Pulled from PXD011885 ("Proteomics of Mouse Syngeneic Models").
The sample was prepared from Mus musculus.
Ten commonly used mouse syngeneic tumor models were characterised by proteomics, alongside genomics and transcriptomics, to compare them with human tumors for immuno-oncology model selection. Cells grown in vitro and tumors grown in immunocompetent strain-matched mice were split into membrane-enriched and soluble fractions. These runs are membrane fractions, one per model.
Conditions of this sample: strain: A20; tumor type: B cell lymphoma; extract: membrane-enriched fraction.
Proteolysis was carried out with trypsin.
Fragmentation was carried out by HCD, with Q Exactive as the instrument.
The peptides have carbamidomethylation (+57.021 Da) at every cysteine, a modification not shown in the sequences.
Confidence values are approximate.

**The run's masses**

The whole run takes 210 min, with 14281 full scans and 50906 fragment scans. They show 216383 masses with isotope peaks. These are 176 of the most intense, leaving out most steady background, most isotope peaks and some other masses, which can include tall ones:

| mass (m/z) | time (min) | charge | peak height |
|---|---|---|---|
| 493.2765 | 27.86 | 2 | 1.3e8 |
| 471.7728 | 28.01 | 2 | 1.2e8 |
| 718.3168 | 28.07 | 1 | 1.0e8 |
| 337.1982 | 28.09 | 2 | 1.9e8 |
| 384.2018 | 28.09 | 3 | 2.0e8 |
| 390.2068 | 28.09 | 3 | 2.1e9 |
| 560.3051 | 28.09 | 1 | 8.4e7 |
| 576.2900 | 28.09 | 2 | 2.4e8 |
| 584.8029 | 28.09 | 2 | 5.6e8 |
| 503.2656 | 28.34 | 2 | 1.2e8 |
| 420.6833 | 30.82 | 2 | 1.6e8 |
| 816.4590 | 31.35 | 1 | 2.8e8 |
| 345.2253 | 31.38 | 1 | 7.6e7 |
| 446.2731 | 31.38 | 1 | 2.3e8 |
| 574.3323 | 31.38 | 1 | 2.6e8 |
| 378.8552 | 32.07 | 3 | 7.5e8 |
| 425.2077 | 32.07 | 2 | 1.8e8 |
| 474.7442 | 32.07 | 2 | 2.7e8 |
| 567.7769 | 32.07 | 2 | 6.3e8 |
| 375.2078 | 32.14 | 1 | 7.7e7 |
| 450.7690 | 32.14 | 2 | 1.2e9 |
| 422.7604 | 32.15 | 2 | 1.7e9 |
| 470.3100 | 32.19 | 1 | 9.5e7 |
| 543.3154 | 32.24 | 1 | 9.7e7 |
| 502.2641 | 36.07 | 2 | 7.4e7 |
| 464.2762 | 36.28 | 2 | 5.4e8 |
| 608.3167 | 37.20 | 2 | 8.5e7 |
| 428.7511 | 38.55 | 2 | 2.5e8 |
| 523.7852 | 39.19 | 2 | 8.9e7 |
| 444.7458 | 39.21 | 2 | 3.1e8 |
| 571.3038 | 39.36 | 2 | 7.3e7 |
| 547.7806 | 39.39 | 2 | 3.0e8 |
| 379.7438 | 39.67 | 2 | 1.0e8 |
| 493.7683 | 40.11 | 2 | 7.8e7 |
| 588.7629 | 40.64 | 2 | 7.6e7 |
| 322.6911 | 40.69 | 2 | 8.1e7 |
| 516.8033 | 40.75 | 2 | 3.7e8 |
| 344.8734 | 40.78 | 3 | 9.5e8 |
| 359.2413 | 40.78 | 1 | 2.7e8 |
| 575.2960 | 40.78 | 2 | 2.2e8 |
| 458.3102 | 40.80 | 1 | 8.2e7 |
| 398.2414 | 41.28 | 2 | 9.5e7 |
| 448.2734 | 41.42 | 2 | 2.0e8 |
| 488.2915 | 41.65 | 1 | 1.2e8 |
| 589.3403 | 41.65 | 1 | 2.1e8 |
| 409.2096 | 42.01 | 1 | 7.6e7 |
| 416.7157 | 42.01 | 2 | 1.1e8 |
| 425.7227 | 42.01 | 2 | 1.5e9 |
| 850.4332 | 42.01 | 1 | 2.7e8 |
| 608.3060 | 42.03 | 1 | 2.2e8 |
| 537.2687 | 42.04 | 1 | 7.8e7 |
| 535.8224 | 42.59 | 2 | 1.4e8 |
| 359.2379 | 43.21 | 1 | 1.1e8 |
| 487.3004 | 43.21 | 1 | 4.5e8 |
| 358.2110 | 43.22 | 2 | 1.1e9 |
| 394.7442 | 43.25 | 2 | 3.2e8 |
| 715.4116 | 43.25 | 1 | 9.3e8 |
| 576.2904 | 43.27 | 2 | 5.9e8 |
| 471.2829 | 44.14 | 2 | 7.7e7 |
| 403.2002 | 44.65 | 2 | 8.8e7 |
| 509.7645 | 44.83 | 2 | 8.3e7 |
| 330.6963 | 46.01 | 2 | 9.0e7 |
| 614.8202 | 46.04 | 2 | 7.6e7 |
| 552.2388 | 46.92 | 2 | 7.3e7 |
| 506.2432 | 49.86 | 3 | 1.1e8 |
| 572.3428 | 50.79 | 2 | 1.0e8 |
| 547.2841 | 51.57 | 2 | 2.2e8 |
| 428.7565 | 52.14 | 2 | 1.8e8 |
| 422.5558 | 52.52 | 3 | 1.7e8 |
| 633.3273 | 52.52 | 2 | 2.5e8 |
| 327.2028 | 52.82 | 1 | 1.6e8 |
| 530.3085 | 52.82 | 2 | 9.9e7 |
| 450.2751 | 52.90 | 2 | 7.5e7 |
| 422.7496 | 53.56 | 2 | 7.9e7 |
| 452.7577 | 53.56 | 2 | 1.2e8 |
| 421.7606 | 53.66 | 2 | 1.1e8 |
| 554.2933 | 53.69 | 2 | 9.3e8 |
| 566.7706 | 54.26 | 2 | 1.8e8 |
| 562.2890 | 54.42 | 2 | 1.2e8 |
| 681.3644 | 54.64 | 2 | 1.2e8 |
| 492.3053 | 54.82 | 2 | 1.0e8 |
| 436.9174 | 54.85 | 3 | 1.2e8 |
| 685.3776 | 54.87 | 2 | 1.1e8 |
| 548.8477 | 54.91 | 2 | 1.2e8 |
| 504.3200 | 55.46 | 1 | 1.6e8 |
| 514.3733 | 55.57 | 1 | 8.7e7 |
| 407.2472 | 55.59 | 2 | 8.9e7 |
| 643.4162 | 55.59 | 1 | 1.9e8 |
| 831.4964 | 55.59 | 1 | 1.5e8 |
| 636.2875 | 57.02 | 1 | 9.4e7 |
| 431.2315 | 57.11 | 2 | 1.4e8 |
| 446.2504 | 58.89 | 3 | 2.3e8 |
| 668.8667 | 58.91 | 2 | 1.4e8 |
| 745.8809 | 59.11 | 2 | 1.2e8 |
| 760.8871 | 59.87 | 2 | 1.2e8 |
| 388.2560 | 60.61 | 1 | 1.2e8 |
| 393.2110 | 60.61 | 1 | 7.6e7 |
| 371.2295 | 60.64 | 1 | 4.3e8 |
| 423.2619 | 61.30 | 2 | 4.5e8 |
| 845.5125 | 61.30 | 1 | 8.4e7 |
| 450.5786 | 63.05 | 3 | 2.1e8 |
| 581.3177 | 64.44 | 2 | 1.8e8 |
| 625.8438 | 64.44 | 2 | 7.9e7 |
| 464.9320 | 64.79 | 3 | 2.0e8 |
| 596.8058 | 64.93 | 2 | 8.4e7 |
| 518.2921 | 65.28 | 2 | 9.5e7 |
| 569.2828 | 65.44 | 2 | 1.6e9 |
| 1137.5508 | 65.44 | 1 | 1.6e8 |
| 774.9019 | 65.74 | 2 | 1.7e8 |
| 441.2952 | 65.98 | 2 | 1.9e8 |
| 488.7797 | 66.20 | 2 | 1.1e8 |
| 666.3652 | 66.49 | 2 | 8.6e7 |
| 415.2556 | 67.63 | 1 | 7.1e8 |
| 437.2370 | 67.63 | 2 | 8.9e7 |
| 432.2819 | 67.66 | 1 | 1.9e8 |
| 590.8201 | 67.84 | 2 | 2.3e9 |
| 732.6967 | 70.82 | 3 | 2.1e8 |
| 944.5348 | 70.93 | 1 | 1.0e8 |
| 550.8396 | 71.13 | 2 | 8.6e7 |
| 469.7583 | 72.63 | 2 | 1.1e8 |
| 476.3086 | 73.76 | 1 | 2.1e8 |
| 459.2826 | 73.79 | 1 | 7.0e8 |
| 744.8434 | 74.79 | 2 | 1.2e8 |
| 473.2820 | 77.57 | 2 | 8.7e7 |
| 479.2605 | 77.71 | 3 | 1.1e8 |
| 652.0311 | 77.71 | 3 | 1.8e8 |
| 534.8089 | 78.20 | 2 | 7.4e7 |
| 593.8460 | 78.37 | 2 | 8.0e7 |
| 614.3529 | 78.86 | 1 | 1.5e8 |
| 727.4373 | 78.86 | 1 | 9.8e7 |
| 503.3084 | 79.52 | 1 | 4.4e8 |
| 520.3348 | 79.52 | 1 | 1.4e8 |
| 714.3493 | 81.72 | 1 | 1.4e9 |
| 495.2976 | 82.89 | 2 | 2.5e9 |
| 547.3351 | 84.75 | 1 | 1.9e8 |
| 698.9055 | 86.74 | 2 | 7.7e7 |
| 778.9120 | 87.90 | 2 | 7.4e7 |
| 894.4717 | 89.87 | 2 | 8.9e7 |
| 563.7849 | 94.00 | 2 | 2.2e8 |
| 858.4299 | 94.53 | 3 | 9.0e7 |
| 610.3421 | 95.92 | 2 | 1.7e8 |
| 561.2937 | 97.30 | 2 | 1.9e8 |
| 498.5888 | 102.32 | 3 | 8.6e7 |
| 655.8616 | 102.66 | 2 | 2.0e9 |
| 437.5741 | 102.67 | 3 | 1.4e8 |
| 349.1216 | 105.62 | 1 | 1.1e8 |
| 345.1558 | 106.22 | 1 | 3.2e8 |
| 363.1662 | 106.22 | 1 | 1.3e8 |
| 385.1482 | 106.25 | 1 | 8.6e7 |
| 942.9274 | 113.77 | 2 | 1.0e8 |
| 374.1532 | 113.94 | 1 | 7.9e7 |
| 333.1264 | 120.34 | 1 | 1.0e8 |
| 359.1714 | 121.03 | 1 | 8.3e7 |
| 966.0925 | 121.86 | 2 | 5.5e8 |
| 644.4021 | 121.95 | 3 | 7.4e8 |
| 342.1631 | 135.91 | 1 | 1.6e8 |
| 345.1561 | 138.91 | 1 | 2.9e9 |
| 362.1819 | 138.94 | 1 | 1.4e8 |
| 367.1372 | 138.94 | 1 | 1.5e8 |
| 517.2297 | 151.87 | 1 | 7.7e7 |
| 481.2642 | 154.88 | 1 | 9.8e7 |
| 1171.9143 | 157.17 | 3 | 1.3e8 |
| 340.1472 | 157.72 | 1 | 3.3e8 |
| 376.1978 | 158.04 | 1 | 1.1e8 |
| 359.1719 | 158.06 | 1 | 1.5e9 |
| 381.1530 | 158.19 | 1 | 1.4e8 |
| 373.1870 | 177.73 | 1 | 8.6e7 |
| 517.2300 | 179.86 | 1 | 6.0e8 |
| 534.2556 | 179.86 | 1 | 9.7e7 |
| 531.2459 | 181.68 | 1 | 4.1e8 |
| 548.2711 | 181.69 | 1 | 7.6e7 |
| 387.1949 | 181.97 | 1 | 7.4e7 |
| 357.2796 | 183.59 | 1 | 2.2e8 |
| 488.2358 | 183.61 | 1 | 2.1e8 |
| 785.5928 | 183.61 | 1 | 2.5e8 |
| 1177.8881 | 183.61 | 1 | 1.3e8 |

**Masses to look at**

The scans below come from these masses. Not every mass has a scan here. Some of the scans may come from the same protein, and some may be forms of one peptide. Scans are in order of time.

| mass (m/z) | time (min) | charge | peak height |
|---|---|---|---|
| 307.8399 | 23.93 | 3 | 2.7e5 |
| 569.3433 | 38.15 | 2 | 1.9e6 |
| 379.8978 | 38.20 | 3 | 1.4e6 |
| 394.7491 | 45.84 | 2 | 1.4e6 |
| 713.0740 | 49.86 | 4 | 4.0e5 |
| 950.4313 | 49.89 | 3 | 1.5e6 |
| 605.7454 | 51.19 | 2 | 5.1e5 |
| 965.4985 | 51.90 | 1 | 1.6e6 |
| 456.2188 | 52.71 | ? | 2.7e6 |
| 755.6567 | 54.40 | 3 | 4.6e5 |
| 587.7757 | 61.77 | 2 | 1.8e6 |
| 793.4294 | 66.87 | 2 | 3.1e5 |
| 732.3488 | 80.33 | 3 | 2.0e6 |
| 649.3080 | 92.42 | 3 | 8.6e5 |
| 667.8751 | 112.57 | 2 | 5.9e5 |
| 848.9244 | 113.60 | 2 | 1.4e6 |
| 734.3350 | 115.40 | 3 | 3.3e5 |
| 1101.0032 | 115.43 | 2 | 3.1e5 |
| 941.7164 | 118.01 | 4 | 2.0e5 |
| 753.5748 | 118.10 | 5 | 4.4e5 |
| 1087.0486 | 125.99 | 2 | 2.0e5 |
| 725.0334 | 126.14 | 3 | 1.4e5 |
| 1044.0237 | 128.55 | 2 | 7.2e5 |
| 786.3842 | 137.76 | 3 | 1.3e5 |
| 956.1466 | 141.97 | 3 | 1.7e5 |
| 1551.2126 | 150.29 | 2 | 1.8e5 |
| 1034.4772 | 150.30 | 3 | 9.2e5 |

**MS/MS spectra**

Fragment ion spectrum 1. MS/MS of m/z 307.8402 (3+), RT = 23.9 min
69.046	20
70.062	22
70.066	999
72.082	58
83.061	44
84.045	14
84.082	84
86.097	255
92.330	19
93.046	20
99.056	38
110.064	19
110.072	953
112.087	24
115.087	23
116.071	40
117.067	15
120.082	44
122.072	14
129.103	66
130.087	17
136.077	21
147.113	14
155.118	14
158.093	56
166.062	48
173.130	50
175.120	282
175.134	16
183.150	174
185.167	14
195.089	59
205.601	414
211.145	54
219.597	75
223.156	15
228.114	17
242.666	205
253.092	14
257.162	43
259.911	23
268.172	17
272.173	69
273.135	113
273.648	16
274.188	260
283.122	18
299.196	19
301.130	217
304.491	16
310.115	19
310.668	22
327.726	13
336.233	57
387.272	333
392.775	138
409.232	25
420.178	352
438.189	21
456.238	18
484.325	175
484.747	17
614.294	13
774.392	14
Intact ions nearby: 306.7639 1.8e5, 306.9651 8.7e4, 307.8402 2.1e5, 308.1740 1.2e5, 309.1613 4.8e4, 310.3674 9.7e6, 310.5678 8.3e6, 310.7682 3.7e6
Ion assignments: 175.12 y1 | 274.19 y2 | 387.27 y3 | 484.33 y4 | 242.67 y4^2 | 301.13 b2 | 438.19 b3 | 219.60 b3^2 | 158.09 y1-17 | 257.16 y2-17 | 283.12 b2-18 | 420.18 b3-18 | 273.14 a2 | 183.15 int PI-28 | 211.15 int PI | 70.07 immonium P | 72.08 immonium V | 86.10 immonium L/I | 110.07 immonium H | 112.09 immonium R-17 | 136.08 immonium Y
Best hit: HYHPIVR
Assignment confidence: 0.99
From: Nucleolar complex protein 3 homolog (Noc3l, Q8VI84)

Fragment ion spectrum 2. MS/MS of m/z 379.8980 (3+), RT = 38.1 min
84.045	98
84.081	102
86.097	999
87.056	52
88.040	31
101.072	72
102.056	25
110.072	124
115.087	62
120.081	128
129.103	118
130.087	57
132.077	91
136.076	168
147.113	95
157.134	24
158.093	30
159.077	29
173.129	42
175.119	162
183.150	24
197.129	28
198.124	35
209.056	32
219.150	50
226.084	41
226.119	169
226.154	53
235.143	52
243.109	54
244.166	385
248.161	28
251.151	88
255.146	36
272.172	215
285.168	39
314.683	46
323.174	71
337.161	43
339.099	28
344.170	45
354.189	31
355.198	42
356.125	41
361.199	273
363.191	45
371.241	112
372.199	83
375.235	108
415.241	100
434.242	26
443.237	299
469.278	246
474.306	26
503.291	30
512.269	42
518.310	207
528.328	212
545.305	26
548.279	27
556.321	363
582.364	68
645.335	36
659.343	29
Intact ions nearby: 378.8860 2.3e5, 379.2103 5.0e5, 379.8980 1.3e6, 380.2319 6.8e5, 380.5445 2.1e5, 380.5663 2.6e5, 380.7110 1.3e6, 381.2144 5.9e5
Ion assignments: 147.11 y1 | 244.17 y2 | 469.28 y4 | 235.14 y4^2 | 582.36 y5 | 285.17 b2 | 372.20 b3 | 443.24 b4 | 556.32 b5 | 129.10 y1-18 | 130.09 y1-17 | 226.15 y2-18 | 355.20 y3-17 | 375.24 y7-17^2 | 354.19 b3-18 | 415.24 a4 | 528.33 a5 | 159.08 int SA | 198.12 int PQ-28 | 226.12 int PQ | 323.17 int PQP | 84.05 immonium Q-17 | 84.08 immonium K-17 | 86.10 immonium L/I | 101.07 immonium Q
Best hit: RQSAILPQPK
Assignment confidence: 0.99
From: Protein SET (Set, Q9EQU5)

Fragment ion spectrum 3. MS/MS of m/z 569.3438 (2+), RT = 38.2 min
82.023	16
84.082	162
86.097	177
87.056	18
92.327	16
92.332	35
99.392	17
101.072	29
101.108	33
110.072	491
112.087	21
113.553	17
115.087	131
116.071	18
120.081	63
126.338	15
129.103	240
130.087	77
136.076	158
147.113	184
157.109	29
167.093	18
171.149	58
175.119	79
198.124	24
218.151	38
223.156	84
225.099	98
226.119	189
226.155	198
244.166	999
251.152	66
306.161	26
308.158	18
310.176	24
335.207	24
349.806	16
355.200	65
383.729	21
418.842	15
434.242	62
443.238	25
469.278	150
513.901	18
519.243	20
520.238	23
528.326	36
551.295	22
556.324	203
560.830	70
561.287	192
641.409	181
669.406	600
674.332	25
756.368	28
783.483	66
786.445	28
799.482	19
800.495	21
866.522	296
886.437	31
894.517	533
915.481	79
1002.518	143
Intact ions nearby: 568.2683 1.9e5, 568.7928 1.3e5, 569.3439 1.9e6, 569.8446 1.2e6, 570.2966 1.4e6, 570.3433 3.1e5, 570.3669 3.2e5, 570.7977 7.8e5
The same neutral mass as scan 2, at another charge and at about the same time. The peaks in common include scan 2's b4, b5, y1, y2 and y4.
Ion assignments: 147.11 y1 | 244.17 y2 | 469.28 y4 | 443.24 b4 | 556.32 b5 | 669.41 b6 | 335.21 b6^2 | 383.73 b7^2 | 894.52 b8 | 129.10 y1-18 | 130.09 y1-17 | 226.16 y2-18 | 355.20 y3-17 | 528.33 a5 | 641.41 a6 | 866.52 a8 | 560.83 parent-17^2 | 198.12 int PQ-28 | 226.12 int PQ | 84.08 immonium K-17 | 86.10 immonium L/I | 101.07 immonium Q | 101.11 immonium K | 112.09 immonium R-17
Best hit: RQSAILPQPK
Assignment confidence: 0.99
From: Protein SET (Set, Q9EQU5)

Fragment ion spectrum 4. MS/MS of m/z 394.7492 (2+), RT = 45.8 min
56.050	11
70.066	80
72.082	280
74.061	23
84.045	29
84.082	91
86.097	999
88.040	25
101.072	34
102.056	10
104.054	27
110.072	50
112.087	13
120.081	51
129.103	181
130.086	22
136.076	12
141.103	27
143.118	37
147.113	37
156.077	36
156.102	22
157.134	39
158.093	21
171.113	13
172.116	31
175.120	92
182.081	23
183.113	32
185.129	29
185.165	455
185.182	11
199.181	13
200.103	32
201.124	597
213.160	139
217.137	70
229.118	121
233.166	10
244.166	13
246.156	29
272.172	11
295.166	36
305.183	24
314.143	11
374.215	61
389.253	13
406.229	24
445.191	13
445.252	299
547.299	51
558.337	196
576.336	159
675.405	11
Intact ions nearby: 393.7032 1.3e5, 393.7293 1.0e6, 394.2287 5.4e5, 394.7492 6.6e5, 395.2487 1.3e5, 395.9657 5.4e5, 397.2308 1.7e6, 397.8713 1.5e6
Ion assignments: 147.11 y1 | 305.18 y3 | 406.23 y4 | 576.34 y6 | 675.41 y7 | 213.16 b2 | 129.10 y1-18 | 130.09 y1-17 | 185.17 a2 | 143.12 int GL-28 | 171.11 int GL | 72.08 immonium V | 74.06 immonium T | 84.08 immonium K-17 | 86.10 immonium L/I
Best hit: LVGLTGTK
Assignment confidence: 0.99
From: Protein SCO1 homolog, mitochondrial (Sco1, Q5SUC9)

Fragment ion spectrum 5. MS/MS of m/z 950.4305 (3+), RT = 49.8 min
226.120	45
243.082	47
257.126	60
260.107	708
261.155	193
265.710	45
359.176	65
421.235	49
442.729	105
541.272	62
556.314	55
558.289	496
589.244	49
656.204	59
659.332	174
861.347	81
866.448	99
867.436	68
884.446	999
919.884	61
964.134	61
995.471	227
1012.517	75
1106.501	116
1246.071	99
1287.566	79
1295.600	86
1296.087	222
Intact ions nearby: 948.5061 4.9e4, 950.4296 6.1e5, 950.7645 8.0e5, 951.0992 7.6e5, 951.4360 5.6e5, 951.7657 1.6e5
Ion assignments: 261.16 y2 | 558.29 y5 | 659.33 y6 | 884.45 y8 | 442.73 y8^2 | 1012.52 y9 | 995.47 y17^2 | 1246.07 y21^2 | 1295.60 y22^2 | 260.11 b2 | 359.18 b3 | 541.27 y5-17 | 866.45 y8-18 | 867.44 y8-17 | 243.08 b2-17 | 589.24 b10-18^2 | 226.12 int QP | 257.13 int QQ
Best hit: MQVDQEEPHTEEQQQQPQTPAENK
Assignment confidence: 0.90
From: Heat shock 70 kDa protein 4 (Hspa4, Q61316)

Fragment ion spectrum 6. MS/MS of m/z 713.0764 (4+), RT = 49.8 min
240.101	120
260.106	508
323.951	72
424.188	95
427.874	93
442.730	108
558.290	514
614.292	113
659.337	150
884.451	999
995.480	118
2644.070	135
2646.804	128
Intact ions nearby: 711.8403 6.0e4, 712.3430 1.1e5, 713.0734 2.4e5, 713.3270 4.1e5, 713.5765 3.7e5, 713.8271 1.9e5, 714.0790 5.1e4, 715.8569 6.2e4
The same neutral mass as scan 5, in a different charge state and at about the same time. The peaks in common include that scan's b2, y5, y6, y8, y8^2 and y17^2.
Ion assignments: 558.29 y5 | 659.34 y6 | 884.45 y8 | 442.73 y8^2 | 995.48 y17^2 | 260.11 b2
Best hit: MQVDQEEPHTEEQQQQPQTPAENK
Assignment confidence: 0.60
From: Heat shock 70 kDa protein 4 (Hspa4, Q61316), if the peptide is right

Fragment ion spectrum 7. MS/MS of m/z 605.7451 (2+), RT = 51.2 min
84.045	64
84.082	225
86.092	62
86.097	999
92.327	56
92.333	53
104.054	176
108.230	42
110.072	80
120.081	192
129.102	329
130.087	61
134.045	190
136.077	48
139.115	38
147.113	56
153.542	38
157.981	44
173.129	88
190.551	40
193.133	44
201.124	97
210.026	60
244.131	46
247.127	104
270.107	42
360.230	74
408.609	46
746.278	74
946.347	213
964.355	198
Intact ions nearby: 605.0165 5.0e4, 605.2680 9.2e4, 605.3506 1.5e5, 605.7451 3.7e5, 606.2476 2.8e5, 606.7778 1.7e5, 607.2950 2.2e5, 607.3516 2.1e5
Ion assignments: 134.05 y1 | 247.13 y2 | 244.13 b2 | 746.28 b6 | 964.36 b8 | 946.35 b8-18 | 173.13 int SL-28 | 201.12 int SL | 84.05 immonium E-18 | 84.08 immonium K-17 | 86.10 immonium L/I | 104.05 immonium M
Best hit: KDEEEDMSLD
Assignment confidence: 0.90
From: Proteasomal ubiquitin receptor ADRM1 (Adrm1, Q9JKV1)

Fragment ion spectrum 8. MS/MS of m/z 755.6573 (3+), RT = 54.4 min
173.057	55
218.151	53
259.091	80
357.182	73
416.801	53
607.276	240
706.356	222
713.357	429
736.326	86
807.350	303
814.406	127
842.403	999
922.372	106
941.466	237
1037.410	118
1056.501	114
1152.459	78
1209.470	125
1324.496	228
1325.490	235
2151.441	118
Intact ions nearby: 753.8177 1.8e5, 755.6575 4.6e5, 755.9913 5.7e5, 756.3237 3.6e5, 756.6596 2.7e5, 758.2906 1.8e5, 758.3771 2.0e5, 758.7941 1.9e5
Ion assignments: 218.15 y2 | 607.28 y5 | 736.33 y6 | 807.35 y7 | 922.37 y8 | 1037.41 y9 | 1152.46 y10 | 1209.47 y11 | 1324.50 y12 | 713.36 b6 | 357.18 b6^2 | 842.40 b7 | 941.47 b8 | 1056.50 b9 | 814.41 a7 | 173.06 int DG | 259.09 int EE | 1325.49 y12 M+1
Best hit: LERENAEVDGDDDAEEMEAK
Assignment confidence: 0.99
From: Eukaryotic translation initiation factor 2 subunit 1 (Eif2s1, Q6ZWX6)

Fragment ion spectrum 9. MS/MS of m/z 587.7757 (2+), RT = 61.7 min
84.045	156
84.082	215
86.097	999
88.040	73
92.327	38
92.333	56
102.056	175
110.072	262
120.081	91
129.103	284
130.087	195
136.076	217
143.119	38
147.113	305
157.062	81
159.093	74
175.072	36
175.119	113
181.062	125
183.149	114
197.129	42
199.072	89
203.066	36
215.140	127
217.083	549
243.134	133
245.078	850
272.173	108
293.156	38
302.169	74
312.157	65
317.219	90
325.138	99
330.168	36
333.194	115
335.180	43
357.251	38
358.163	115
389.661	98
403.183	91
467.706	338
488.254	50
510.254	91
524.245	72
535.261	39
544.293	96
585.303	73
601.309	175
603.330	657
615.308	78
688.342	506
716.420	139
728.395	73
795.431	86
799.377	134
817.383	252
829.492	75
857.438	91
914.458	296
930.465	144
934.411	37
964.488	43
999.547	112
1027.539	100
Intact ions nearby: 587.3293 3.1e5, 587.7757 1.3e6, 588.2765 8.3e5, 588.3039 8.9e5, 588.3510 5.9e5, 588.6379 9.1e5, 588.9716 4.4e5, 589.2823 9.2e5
Ion assignments: 147.11 y1 | 333.19 y2 | 544.29 y4 | 601.31 y5 | 688.34 y6 | 817.38 y7 | 930.47 y8 | 245.08 b2 | 358.16 b3 | 129.10 y1-18 | 130.09 y1-17 | 799.38 y7-18 | 88.04 a1 | 217.08 a2 | 330.17 a3 | 215.14 int EL-28 | 243.13 int EL | 84.05 immonium E-18 | 84.08 immonium K-17 | 86.10 immonium L/I | 102.06 immonium E | 159.09 immonium W
Best hit: DELESGPNWK
Assignment confidence: 0.99
From: Intercellular adhesion molecule 1 (Icam1, P13597)
Likely also present: RDELTLEGIK (2+, m/z 587.33): 317.22 y3 | 615.31 b5 | 728.40 b6 | 857.44 b7 | 914.46 b8 | 1027.54 b9

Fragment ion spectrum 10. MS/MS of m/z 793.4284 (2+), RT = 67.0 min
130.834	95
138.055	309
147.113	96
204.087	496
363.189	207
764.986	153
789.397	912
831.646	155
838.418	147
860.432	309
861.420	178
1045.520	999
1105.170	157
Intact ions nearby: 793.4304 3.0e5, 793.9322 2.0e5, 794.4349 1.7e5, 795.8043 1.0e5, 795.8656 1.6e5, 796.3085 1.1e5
Ion assignments: 147.11 y1 | 363.19 y3 | 789.40 y7 | 860.43 y8 | 1045.52 y10
Best hit: LLQSVGQAPESISEK
Assignment confidence: 0.90
From: NEDD8-activating enzyme E1 regulatory subunit (Nae1, Q8VBW6)

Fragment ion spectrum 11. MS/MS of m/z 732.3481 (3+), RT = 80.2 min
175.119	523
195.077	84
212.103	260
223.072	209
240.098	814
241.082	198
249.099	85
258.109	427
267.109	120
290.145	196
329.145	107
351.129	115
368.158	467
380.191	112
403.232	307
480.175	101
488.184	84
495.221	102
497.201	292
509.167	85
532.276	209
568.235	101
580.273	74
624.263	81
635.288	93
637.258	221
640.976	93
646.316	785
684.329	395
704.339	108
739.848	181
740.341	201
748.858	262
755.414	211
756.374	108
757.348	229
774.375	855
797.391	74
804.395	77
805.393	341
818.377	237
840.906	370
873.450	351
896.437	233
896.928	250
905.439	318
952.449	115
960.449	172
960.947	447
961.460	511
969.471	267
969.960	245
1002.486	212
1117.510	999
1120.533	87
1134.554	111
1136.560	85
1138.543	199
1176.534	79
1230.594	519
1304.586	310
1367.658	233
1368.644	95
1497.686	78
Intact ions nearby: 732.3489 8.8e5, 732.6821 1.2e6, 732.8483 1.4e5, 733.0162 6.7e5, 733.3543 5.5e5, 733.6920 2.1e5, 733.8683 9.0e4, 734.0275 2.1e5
Ion assignments: 175.12 y1 | 290.15 y2 | 403.23 y3 | 532.28 y4 | 646.32 y5 | 774.38 y6 | 873.45 y7 | 1002.49 y8 | 1117.51 y9 | 1230.59 y10 | 1367.66 y11 | 684.33 y11^2 | 748.86 y12^2 | 805.39 y13^2 | 840.91 y14^2 | 905.44 y15^2 | 969.47 y16^2 | 258.11 b2 | 756.37 y6-18 | 757.35 y6-17 | 739.85 y12-18^2 | 740.34 y12-17^2 | 896.44 y15-18^2 | 896.93 y15-17^2 | 960.45 y16-18^2 | 960.95 y16-17^2 | 240.10 b2-18 | 241.08 b2-17 | 368.16 b3-18 | 497.20 b4-18 | 568.24 b5-18 | 1176.53 b10-17 | 1304.59 b11-18 | 249.10 int EH-18 | 267.11 int EH | 329.15 int QEA | 380.19 int IEH | 495.22 int EHID
Best hit: EQQEAIEHIDEVQNEIDR
Assignment confidence: 0.99
From: Protein SET (Set, Q9EQU5)

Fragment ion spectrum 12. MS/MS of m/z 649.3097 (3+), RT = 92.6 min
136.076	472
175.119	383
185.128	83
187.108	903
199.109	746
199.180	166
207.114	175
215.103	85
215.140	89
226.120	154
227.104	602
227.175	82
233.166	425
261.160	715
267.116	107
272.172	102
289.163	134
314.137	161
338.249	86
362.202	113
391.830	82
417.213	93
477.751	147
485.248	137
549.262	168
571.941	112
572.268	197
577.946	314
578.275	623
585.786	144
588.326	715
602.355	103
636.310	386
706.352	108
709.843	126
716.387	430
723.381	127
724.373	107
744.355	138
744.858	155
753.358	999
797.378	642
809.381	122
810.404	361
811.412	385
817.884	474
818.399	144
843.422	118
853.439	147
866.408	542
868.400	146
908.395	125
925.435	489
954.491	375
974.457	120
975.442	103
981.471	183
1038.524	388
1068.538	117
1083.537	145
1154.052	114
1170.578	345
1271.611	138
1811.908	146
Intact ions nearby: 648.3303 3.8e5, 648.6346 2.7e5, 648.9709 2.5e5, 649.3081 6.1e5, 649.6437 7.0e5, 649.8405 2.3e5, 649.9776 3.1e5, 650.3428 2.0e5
Ion assignments: 175.12 y1 | 289.16 y2 | 588.33 y4 | 716.39 y5 | 853.44 y6 | 954.49 y7 | 477.75 y7^2 | 1083.54 y8 | 1170.58 y9 | 585.79 y9^2 | 1271.61 y10 | 636.31 y10^2 | 709.84 y11^2 | 753.36 y12^2 | 817.88 y13^2 | 866.41 y14^2 | 577.95 y14^3 | 215.10 b2 | 744.36 y12-18^2 | 187.11 a2 | 199.11 int PE-28 | 227.10 int PE | 314.14 int PES | 578.28 y14^3 M+1 | 744.86 y12-18^2 M+1
Best hit: DVPESFTSETHQWLNR
Assignment confidence: 0.99
From: WD repeat-containing protein 75 (Wdr75, Q3U821)

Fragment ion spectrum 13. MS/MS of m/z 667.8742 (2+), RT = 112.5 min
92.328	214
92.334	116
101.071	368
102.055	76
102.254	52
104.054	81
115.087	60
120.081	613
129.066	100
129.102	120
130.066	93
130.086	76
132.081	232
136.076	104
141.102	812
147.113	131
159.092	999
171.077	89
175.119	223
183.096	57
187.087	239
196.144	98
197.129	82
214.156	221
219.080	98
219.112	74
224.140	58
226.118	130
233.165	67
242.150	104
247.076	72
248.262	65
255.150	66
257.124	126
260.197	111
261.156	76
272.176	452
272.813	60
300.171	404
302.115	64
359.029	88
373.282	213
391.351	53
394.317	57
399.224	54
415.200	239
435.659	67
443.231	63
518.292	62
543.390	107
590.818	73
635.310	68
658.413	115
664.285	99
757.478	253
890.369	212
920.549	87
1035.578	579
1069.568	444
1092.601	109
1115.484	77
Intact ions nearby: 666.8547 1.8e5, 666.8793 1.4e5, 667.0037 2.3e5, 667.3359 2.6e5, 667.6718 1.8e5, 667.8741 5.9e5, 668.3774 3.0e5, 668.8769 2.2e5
Ion assignments: 147.11 y1 | 260.20 y2 | 373.28 y3 | 543.39 y5 | 658.41 y6 | 757.48 y7 | 920.55 y8 | 1035.58 y9 | 518.29 y9^2 | 300.17 b2 | 415.20 b3 | 129.10 y1-18 | 130.09 y1-17 | 272.18 a2 | 399.22 int DGIL | 136.08 immonium Y | 159.09 immonium W
Best hit: LWDYVDGILIK
Assignment confidence: 0.99
From: WD repeat-containing protein 75 (Wdr75, Q3U821)

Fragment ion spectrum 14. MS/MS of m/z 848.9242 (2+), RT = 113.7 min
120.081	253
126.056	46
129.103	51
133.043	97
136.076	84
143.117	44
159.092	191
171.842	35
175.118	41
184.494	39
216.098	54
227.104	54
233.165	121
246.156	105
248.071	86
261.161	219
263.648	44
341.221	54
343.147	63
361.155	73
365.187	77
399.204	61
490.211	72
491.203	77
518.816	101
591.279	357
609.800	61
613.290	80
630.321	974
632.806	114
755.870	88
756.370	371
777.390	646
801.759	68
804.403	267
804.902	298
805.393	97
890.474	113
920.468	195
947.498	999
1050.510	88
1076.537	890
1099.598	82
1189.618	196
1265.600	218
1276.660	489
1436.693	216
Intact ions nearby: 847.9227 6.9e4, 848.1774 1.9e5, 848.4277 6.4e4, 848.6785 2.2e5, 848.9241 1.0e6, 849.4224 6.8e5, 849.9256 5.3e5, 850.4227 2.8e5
Ion assignments: 175.12 y1 | 246.16 y2 | 630.32 y6 | 777.39 y7 | 890.47 y8 | 947.50 y9 | 1076.54 y10 | 1189.62 y11 | 1276.66 y12 | 1436.69 y13 | 261.16 b2 | 613.29 y6-17 | 490.21 b4-18 | 233.17 a2 | 248.07 int CS | 343.15 int CSL-18 | 361.16 int CSL | 120.08 immonium F | 133.04 immonium C(cam)
Best hit: LFCSLEGLFPASEAR
Assignment confidence: 0.99
From: Intercellular adhesion molecule 1 (Icam1, P13597)

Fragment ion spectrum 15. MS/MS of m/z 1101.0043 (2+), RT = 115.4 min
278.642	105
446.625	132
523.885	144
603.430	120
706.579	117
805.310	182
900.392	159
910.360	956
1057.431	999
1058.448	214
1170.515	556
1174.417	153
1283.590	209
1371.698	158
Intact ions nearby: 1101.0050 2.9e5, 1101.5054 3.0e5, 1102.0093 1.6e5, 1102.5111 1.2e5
Ion assignments: 910.36 y7 | 1057.43 y8 | 1170.52 y9 | 1283.59 y10 | 805.31 b8 | 900.39 b9-18
Best hit: TSGTVEDDLIIFPDDCEFK
Assignment confidence: 0.90
From: Proteasomal ubiquitin receptor ADRM1 (Adrm1, Q9JKV1)

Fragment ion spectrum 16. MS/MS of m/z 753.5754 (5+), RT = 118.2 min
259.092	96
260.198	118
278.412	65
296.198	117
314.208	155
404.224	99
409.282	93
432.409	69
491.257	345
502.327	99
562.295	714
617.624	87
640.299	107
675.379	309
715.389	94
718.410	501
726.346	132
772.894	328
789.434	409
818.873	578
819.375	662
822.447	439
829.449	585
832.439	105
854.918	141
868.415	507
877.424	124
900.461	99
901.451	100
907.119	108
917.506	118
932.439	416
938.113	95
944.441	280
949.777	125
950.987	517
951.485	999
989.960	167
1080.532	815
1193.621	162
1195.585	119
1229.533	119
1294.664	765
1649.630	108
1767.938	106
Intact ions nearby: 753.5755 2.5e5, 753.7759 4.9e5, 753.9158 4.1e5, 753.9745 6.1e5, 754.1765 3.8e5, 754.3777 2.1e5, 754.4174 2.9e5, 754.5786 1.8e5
Ion assignments: 260.20 y2 | 502.33 y4 | 718.41 y6 | 789.43 y7 | 917.51 y8 | 715.39 y12^2 | 772.89 y13^2 | 829.45 y14^2 | 950.99 y16^2 | 640.30 b11^2 | 818.87 b14^2 | 868.42 b15^2 | 932.44 b16^2 | 949.78 b24^3 | 900.46 y8-17 | 819.38 b14^2 M+1 | 951.49 y16^2 M+1
Best hit: GEKEQQEAIEHIDEVQNEIDRLNEQASEEILK
Assignment confidence: 0.90
From: Protein SET (Set, Q9EQU5)

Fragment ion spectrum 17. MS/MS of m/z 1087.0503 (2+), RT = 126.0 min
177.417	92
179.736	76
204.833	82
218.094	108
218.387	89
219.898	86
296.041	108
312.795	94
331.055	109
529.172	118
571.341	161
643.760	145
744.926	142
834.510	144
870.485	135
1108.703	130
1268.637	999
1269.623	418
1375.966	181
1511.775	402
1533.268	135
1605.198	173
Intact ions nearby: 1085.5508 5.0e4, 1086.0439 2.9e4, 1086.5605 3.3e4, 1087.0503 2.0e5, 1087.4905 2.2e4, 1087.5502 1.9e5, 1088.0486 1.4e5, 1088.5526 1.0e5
Ion assignments: 571.34 y4 | 870.49 y7 | 1268.64 y11 | 1511.78 y14
Best hit: QVFTWSGVPEGDGLEWPIR
Assignment confidence: 0.60
From: Palmitoyltransferase ZDHHC6 (Zdhhc6, Q9CPV7), if the peptide is right

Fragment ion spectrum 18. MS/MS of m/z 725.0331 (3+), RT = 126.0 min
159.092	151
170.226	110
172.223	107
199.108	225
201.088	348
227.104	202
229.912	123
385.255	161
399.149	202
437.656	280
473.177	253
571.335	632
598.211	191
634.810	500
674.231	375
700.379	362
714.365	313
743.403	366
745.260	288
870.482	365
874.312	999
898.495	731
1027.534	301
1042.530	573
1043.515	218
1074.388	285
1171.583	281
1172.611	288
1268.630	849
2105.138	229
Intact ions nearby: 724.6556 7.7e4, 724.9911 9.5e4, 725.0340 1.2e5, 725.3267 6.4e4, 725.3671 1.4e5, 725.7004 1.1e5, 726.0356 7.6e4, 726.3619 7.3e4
Ion assignments: 385.26 y3 | 571.34 y4 | 700.38 y5 | 870.48 y7 | 1042.53 y9 | 1171.58 y10 | 1268.63 y11 | 634.81 y11^2 | 399.15 int PEGD | 159.09 immonium W
Best hit: QVFTWSGVPEGDGLEWPIR
Assignment confidence: 0.90
From: Palmitoyltransferase ZDHHC6 (Zdhhc6, Q9CPV7)

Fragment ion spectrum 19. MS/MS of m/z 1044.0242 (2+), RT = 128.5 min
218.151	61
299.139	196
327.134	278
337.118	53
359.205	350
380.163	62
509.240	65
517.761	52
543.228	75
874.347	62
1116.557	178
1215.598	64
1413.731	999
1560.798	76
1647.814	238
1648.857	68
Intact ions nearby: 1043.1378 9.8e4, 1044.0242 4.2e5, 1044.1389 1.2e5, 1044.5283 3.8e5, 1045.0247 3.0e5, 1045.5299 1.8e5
Ion assignments: 359.21 y3 | 1116.56 y10 | 1215.60 y11 | 1560.80 y14 | 1647.81 y15 | 327.13 b2 | 1413.73 b12 | 509.24 b4-18 | 299.14 a2
Best hit: YYISFPTVLDITAEDPSR
Assignment confidence: 0.90
From: Histone acetyltransferase type B catalytic subunit (Hat1, Q8BY71)

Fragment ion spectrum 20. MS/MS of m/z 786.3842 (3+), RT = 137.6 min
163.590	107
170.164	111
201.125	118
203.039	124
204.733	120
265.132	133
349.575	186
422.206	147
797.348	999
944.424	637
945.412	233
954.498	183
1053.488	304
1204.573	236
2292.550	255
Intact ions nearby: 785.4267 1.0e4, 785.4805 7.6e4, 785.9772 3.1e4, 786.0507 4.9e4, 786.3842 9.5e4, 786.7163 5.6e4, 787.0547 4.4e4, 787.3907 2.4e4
Ion assignments: 422.21 y4 | 797.35 y7 | 944.42 y8 | 1204.57 y10 | 1053.49 b8
Best hit: IQYYQLDEVFIFPYDMGSK via the M+1 peak
Assignment confidence: 0.90
From: Palmitoyltransferase ZDHHC6 (Zdhhc6, Q9CPV7)

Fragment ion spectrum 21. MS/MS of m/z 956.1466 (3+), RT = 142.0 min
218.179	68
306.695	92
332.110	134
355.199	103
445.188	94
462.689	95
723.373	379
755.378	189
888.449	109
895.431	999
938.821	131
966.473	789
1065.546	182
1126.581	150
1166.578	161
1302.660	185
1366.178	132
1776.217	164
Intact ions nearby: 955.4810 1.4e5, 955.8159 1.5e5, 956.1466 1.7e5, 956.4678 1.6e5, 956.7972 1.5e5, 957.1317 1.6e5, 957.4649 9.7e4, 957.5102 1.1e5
Ion assignments: -
Best hit: no confident match

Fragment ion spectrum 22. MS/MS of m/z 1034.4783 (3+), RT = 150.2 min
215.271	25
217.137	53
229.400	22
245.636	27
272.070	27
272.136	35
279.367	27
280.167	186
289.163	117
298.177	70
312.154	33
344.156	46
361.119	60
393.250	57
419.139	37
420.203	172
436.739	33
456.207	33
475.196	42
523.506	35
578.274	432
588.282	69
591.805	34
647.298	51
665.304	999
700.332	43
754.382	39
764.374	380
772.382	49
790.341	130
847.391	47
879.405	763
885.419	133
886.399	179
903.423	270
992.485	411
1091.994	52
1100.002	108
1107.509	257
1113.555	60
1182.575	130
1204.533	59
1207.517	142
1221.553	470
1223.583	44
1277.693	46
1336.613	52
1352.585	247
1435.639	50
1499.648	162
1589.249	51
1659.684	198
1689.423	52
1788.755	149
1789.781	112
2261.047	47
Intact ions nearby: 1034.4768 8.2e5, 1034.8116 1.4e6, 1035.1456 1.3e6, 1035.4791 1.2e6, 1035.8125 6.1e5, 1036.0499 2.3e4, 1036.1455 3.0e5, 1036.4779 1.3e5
Ion assignments: 289.16 y2 | 420.20 y3 | 578.27 y5 | 665.30 y6 | 764.37 y7 | 879.41 y8 | 992.49 y9 | 1107.51 y10 | 1221.55 y11 | 1352.59 y12 | 1499.65 y13 | 1659.68 y14 | 1788.76 y15 | 1100.00 y19^2 | 588.28 b6 | 790.34 b8 | 903.42 b9 | 1113.56 b11 | 272.14 y2-17 | 647.30 y6-18 | 1204.53 y11-17 | 885.42 b9-18 | 886.40 b9-17 | 1182.58 b12-18 | 217.14 a2 | 280.17 int PLS-18 | 298.18 int PLS | 344.16 int SANA | 361.12 int MND | 700.33 int PLSIEC
Best hit: LMSANASDLPLSIECFMNDIDVSGTMNR
Assignment confidence: 0.99
From: Heat shock 70 kDa protein 4 (Hspa4, Q61316)

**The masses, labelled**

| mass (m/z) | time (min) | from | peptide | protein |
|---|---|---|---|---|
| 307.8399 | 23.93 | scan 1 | HYHPIVR | Noc3l |
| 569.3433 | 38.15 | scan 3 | RQSAILPQPK | Set |
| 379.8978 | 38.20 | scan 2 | RQSAILPQPK | Set |
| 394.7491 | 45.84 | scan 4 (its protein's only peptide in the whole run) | LVGLTGTK | Sco1 (rests on one peptide) |
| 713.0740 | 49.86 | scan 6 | MQVDQEEPHTEEQQQQPQTPAENK (uncertain) | Hspa4, if the peptide is right |
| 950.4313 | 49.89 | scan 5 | MQVDQEEPHTEEQQQQPQTPAENK | Hspa4 |
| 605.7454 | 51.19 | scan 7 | KDEEEDMSLD | Adrm1 |
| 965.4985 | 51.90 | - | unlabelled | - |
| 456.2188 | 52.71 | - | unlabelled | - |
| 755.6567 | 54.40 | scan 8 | LERENAEVDGDDDAEEMEAK | Eif2s1 |
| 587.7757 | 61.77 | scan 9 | DELESGPNWK | Icam1 |
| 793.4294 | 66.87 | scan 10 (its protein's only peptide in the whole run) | LLQSVGQAPESISEK | Nae1 (rests on one peptide) |
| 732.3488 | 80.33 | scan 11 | EQQEAIEHIDEVQNEIDR | Set |
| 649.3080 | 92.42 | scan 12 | DVPESFTSETHQWLNR | Wdr75 |
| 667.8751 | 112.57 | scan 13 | LWDYVDGILIK | Wdr75 |
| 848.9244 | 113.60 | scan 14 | LFCSLEGLFPASEAR | Icam1 |
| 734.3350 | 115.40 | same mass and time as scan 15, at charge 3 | TSGTVEDDLIIFPDDCEFK | Adrm1 |
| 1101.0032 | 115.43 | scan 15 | TSGTVEDDLIIFPDDCEFK | Adrm1 |
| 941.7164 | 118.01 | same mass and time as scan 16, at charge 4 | GEKEQQEAIEHIDEVQNEIDRLNEQASEEILK | Set |
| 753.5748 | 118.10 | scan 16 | GEKEQQEAIEHIDEVQNEIDRLNEQASEEILK | Set |
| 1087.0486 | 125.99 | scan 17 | QVFTWSGVPEGDGLEWPIR (uncertain) | Zdhhc6, if the peptide is right |
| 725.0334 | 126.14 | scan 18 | QVFTWSGVPEGDGLEWPIR | Zdhhc6 |
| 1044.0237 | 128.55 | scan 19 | YYISFPTVLDITAEDPSR | Hat1 |
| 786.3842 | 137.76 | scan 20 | IQYYQLDEVFIFPYDMGSK via the M+1 peak | Zdhhc6 |
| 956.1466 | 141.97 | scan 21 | unlabelled | - |
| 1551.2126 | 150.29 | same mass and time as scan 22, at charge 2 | LMSANASDLPLSIECFMNDIDVSGTMNR | Hspa4 |
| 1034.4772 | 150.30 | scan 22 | LMSANASDLPLSIECFMNDIDVSGTMNR | Hspa4 |

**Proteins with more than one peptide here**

- Scans 2, 3, 11 and 16: 3 peptides of Protein SET (Set, Q9EQU5). These scans cover residues 5-14 and 36-67 of its 289 residues.
- Scans 5 and 22: 2 peptides of Heat shock 70 kDa protein 4 (Hspa4, Q61316). These scans cover residues 276-303 and 522-545 of its 841 residues. Scan 6 may belong here too.
- Scans 7 and 15: 2 peptides of Proteasomal ubiquitin receptor ADRM1 (Adrm1, Q9JKV1). These scans cover residues 65-83 and 398-407 of its 407 residues.
- Scans 9 and 14: 2 peptides of Intercellular adhesion molecule 1 (Icam1, P13597). These scans cover residues 67-76 and 237-251 of its 537 residues.
- Scans 12 and 13: 2 peptides of WD repeat-containing protein 75 (Wdr75, Q3U821). These scans cover residues 83-93 and 637-652 of its 830 residues.
- Scans 18 and 20: 2 peptides of Palmitoyltransferase ZDHHC6 (Zdhhc6, Q9CPV7). These scans cover residues 250-268 and 274-292 of its 413 residues. Scan 17 may belong here too.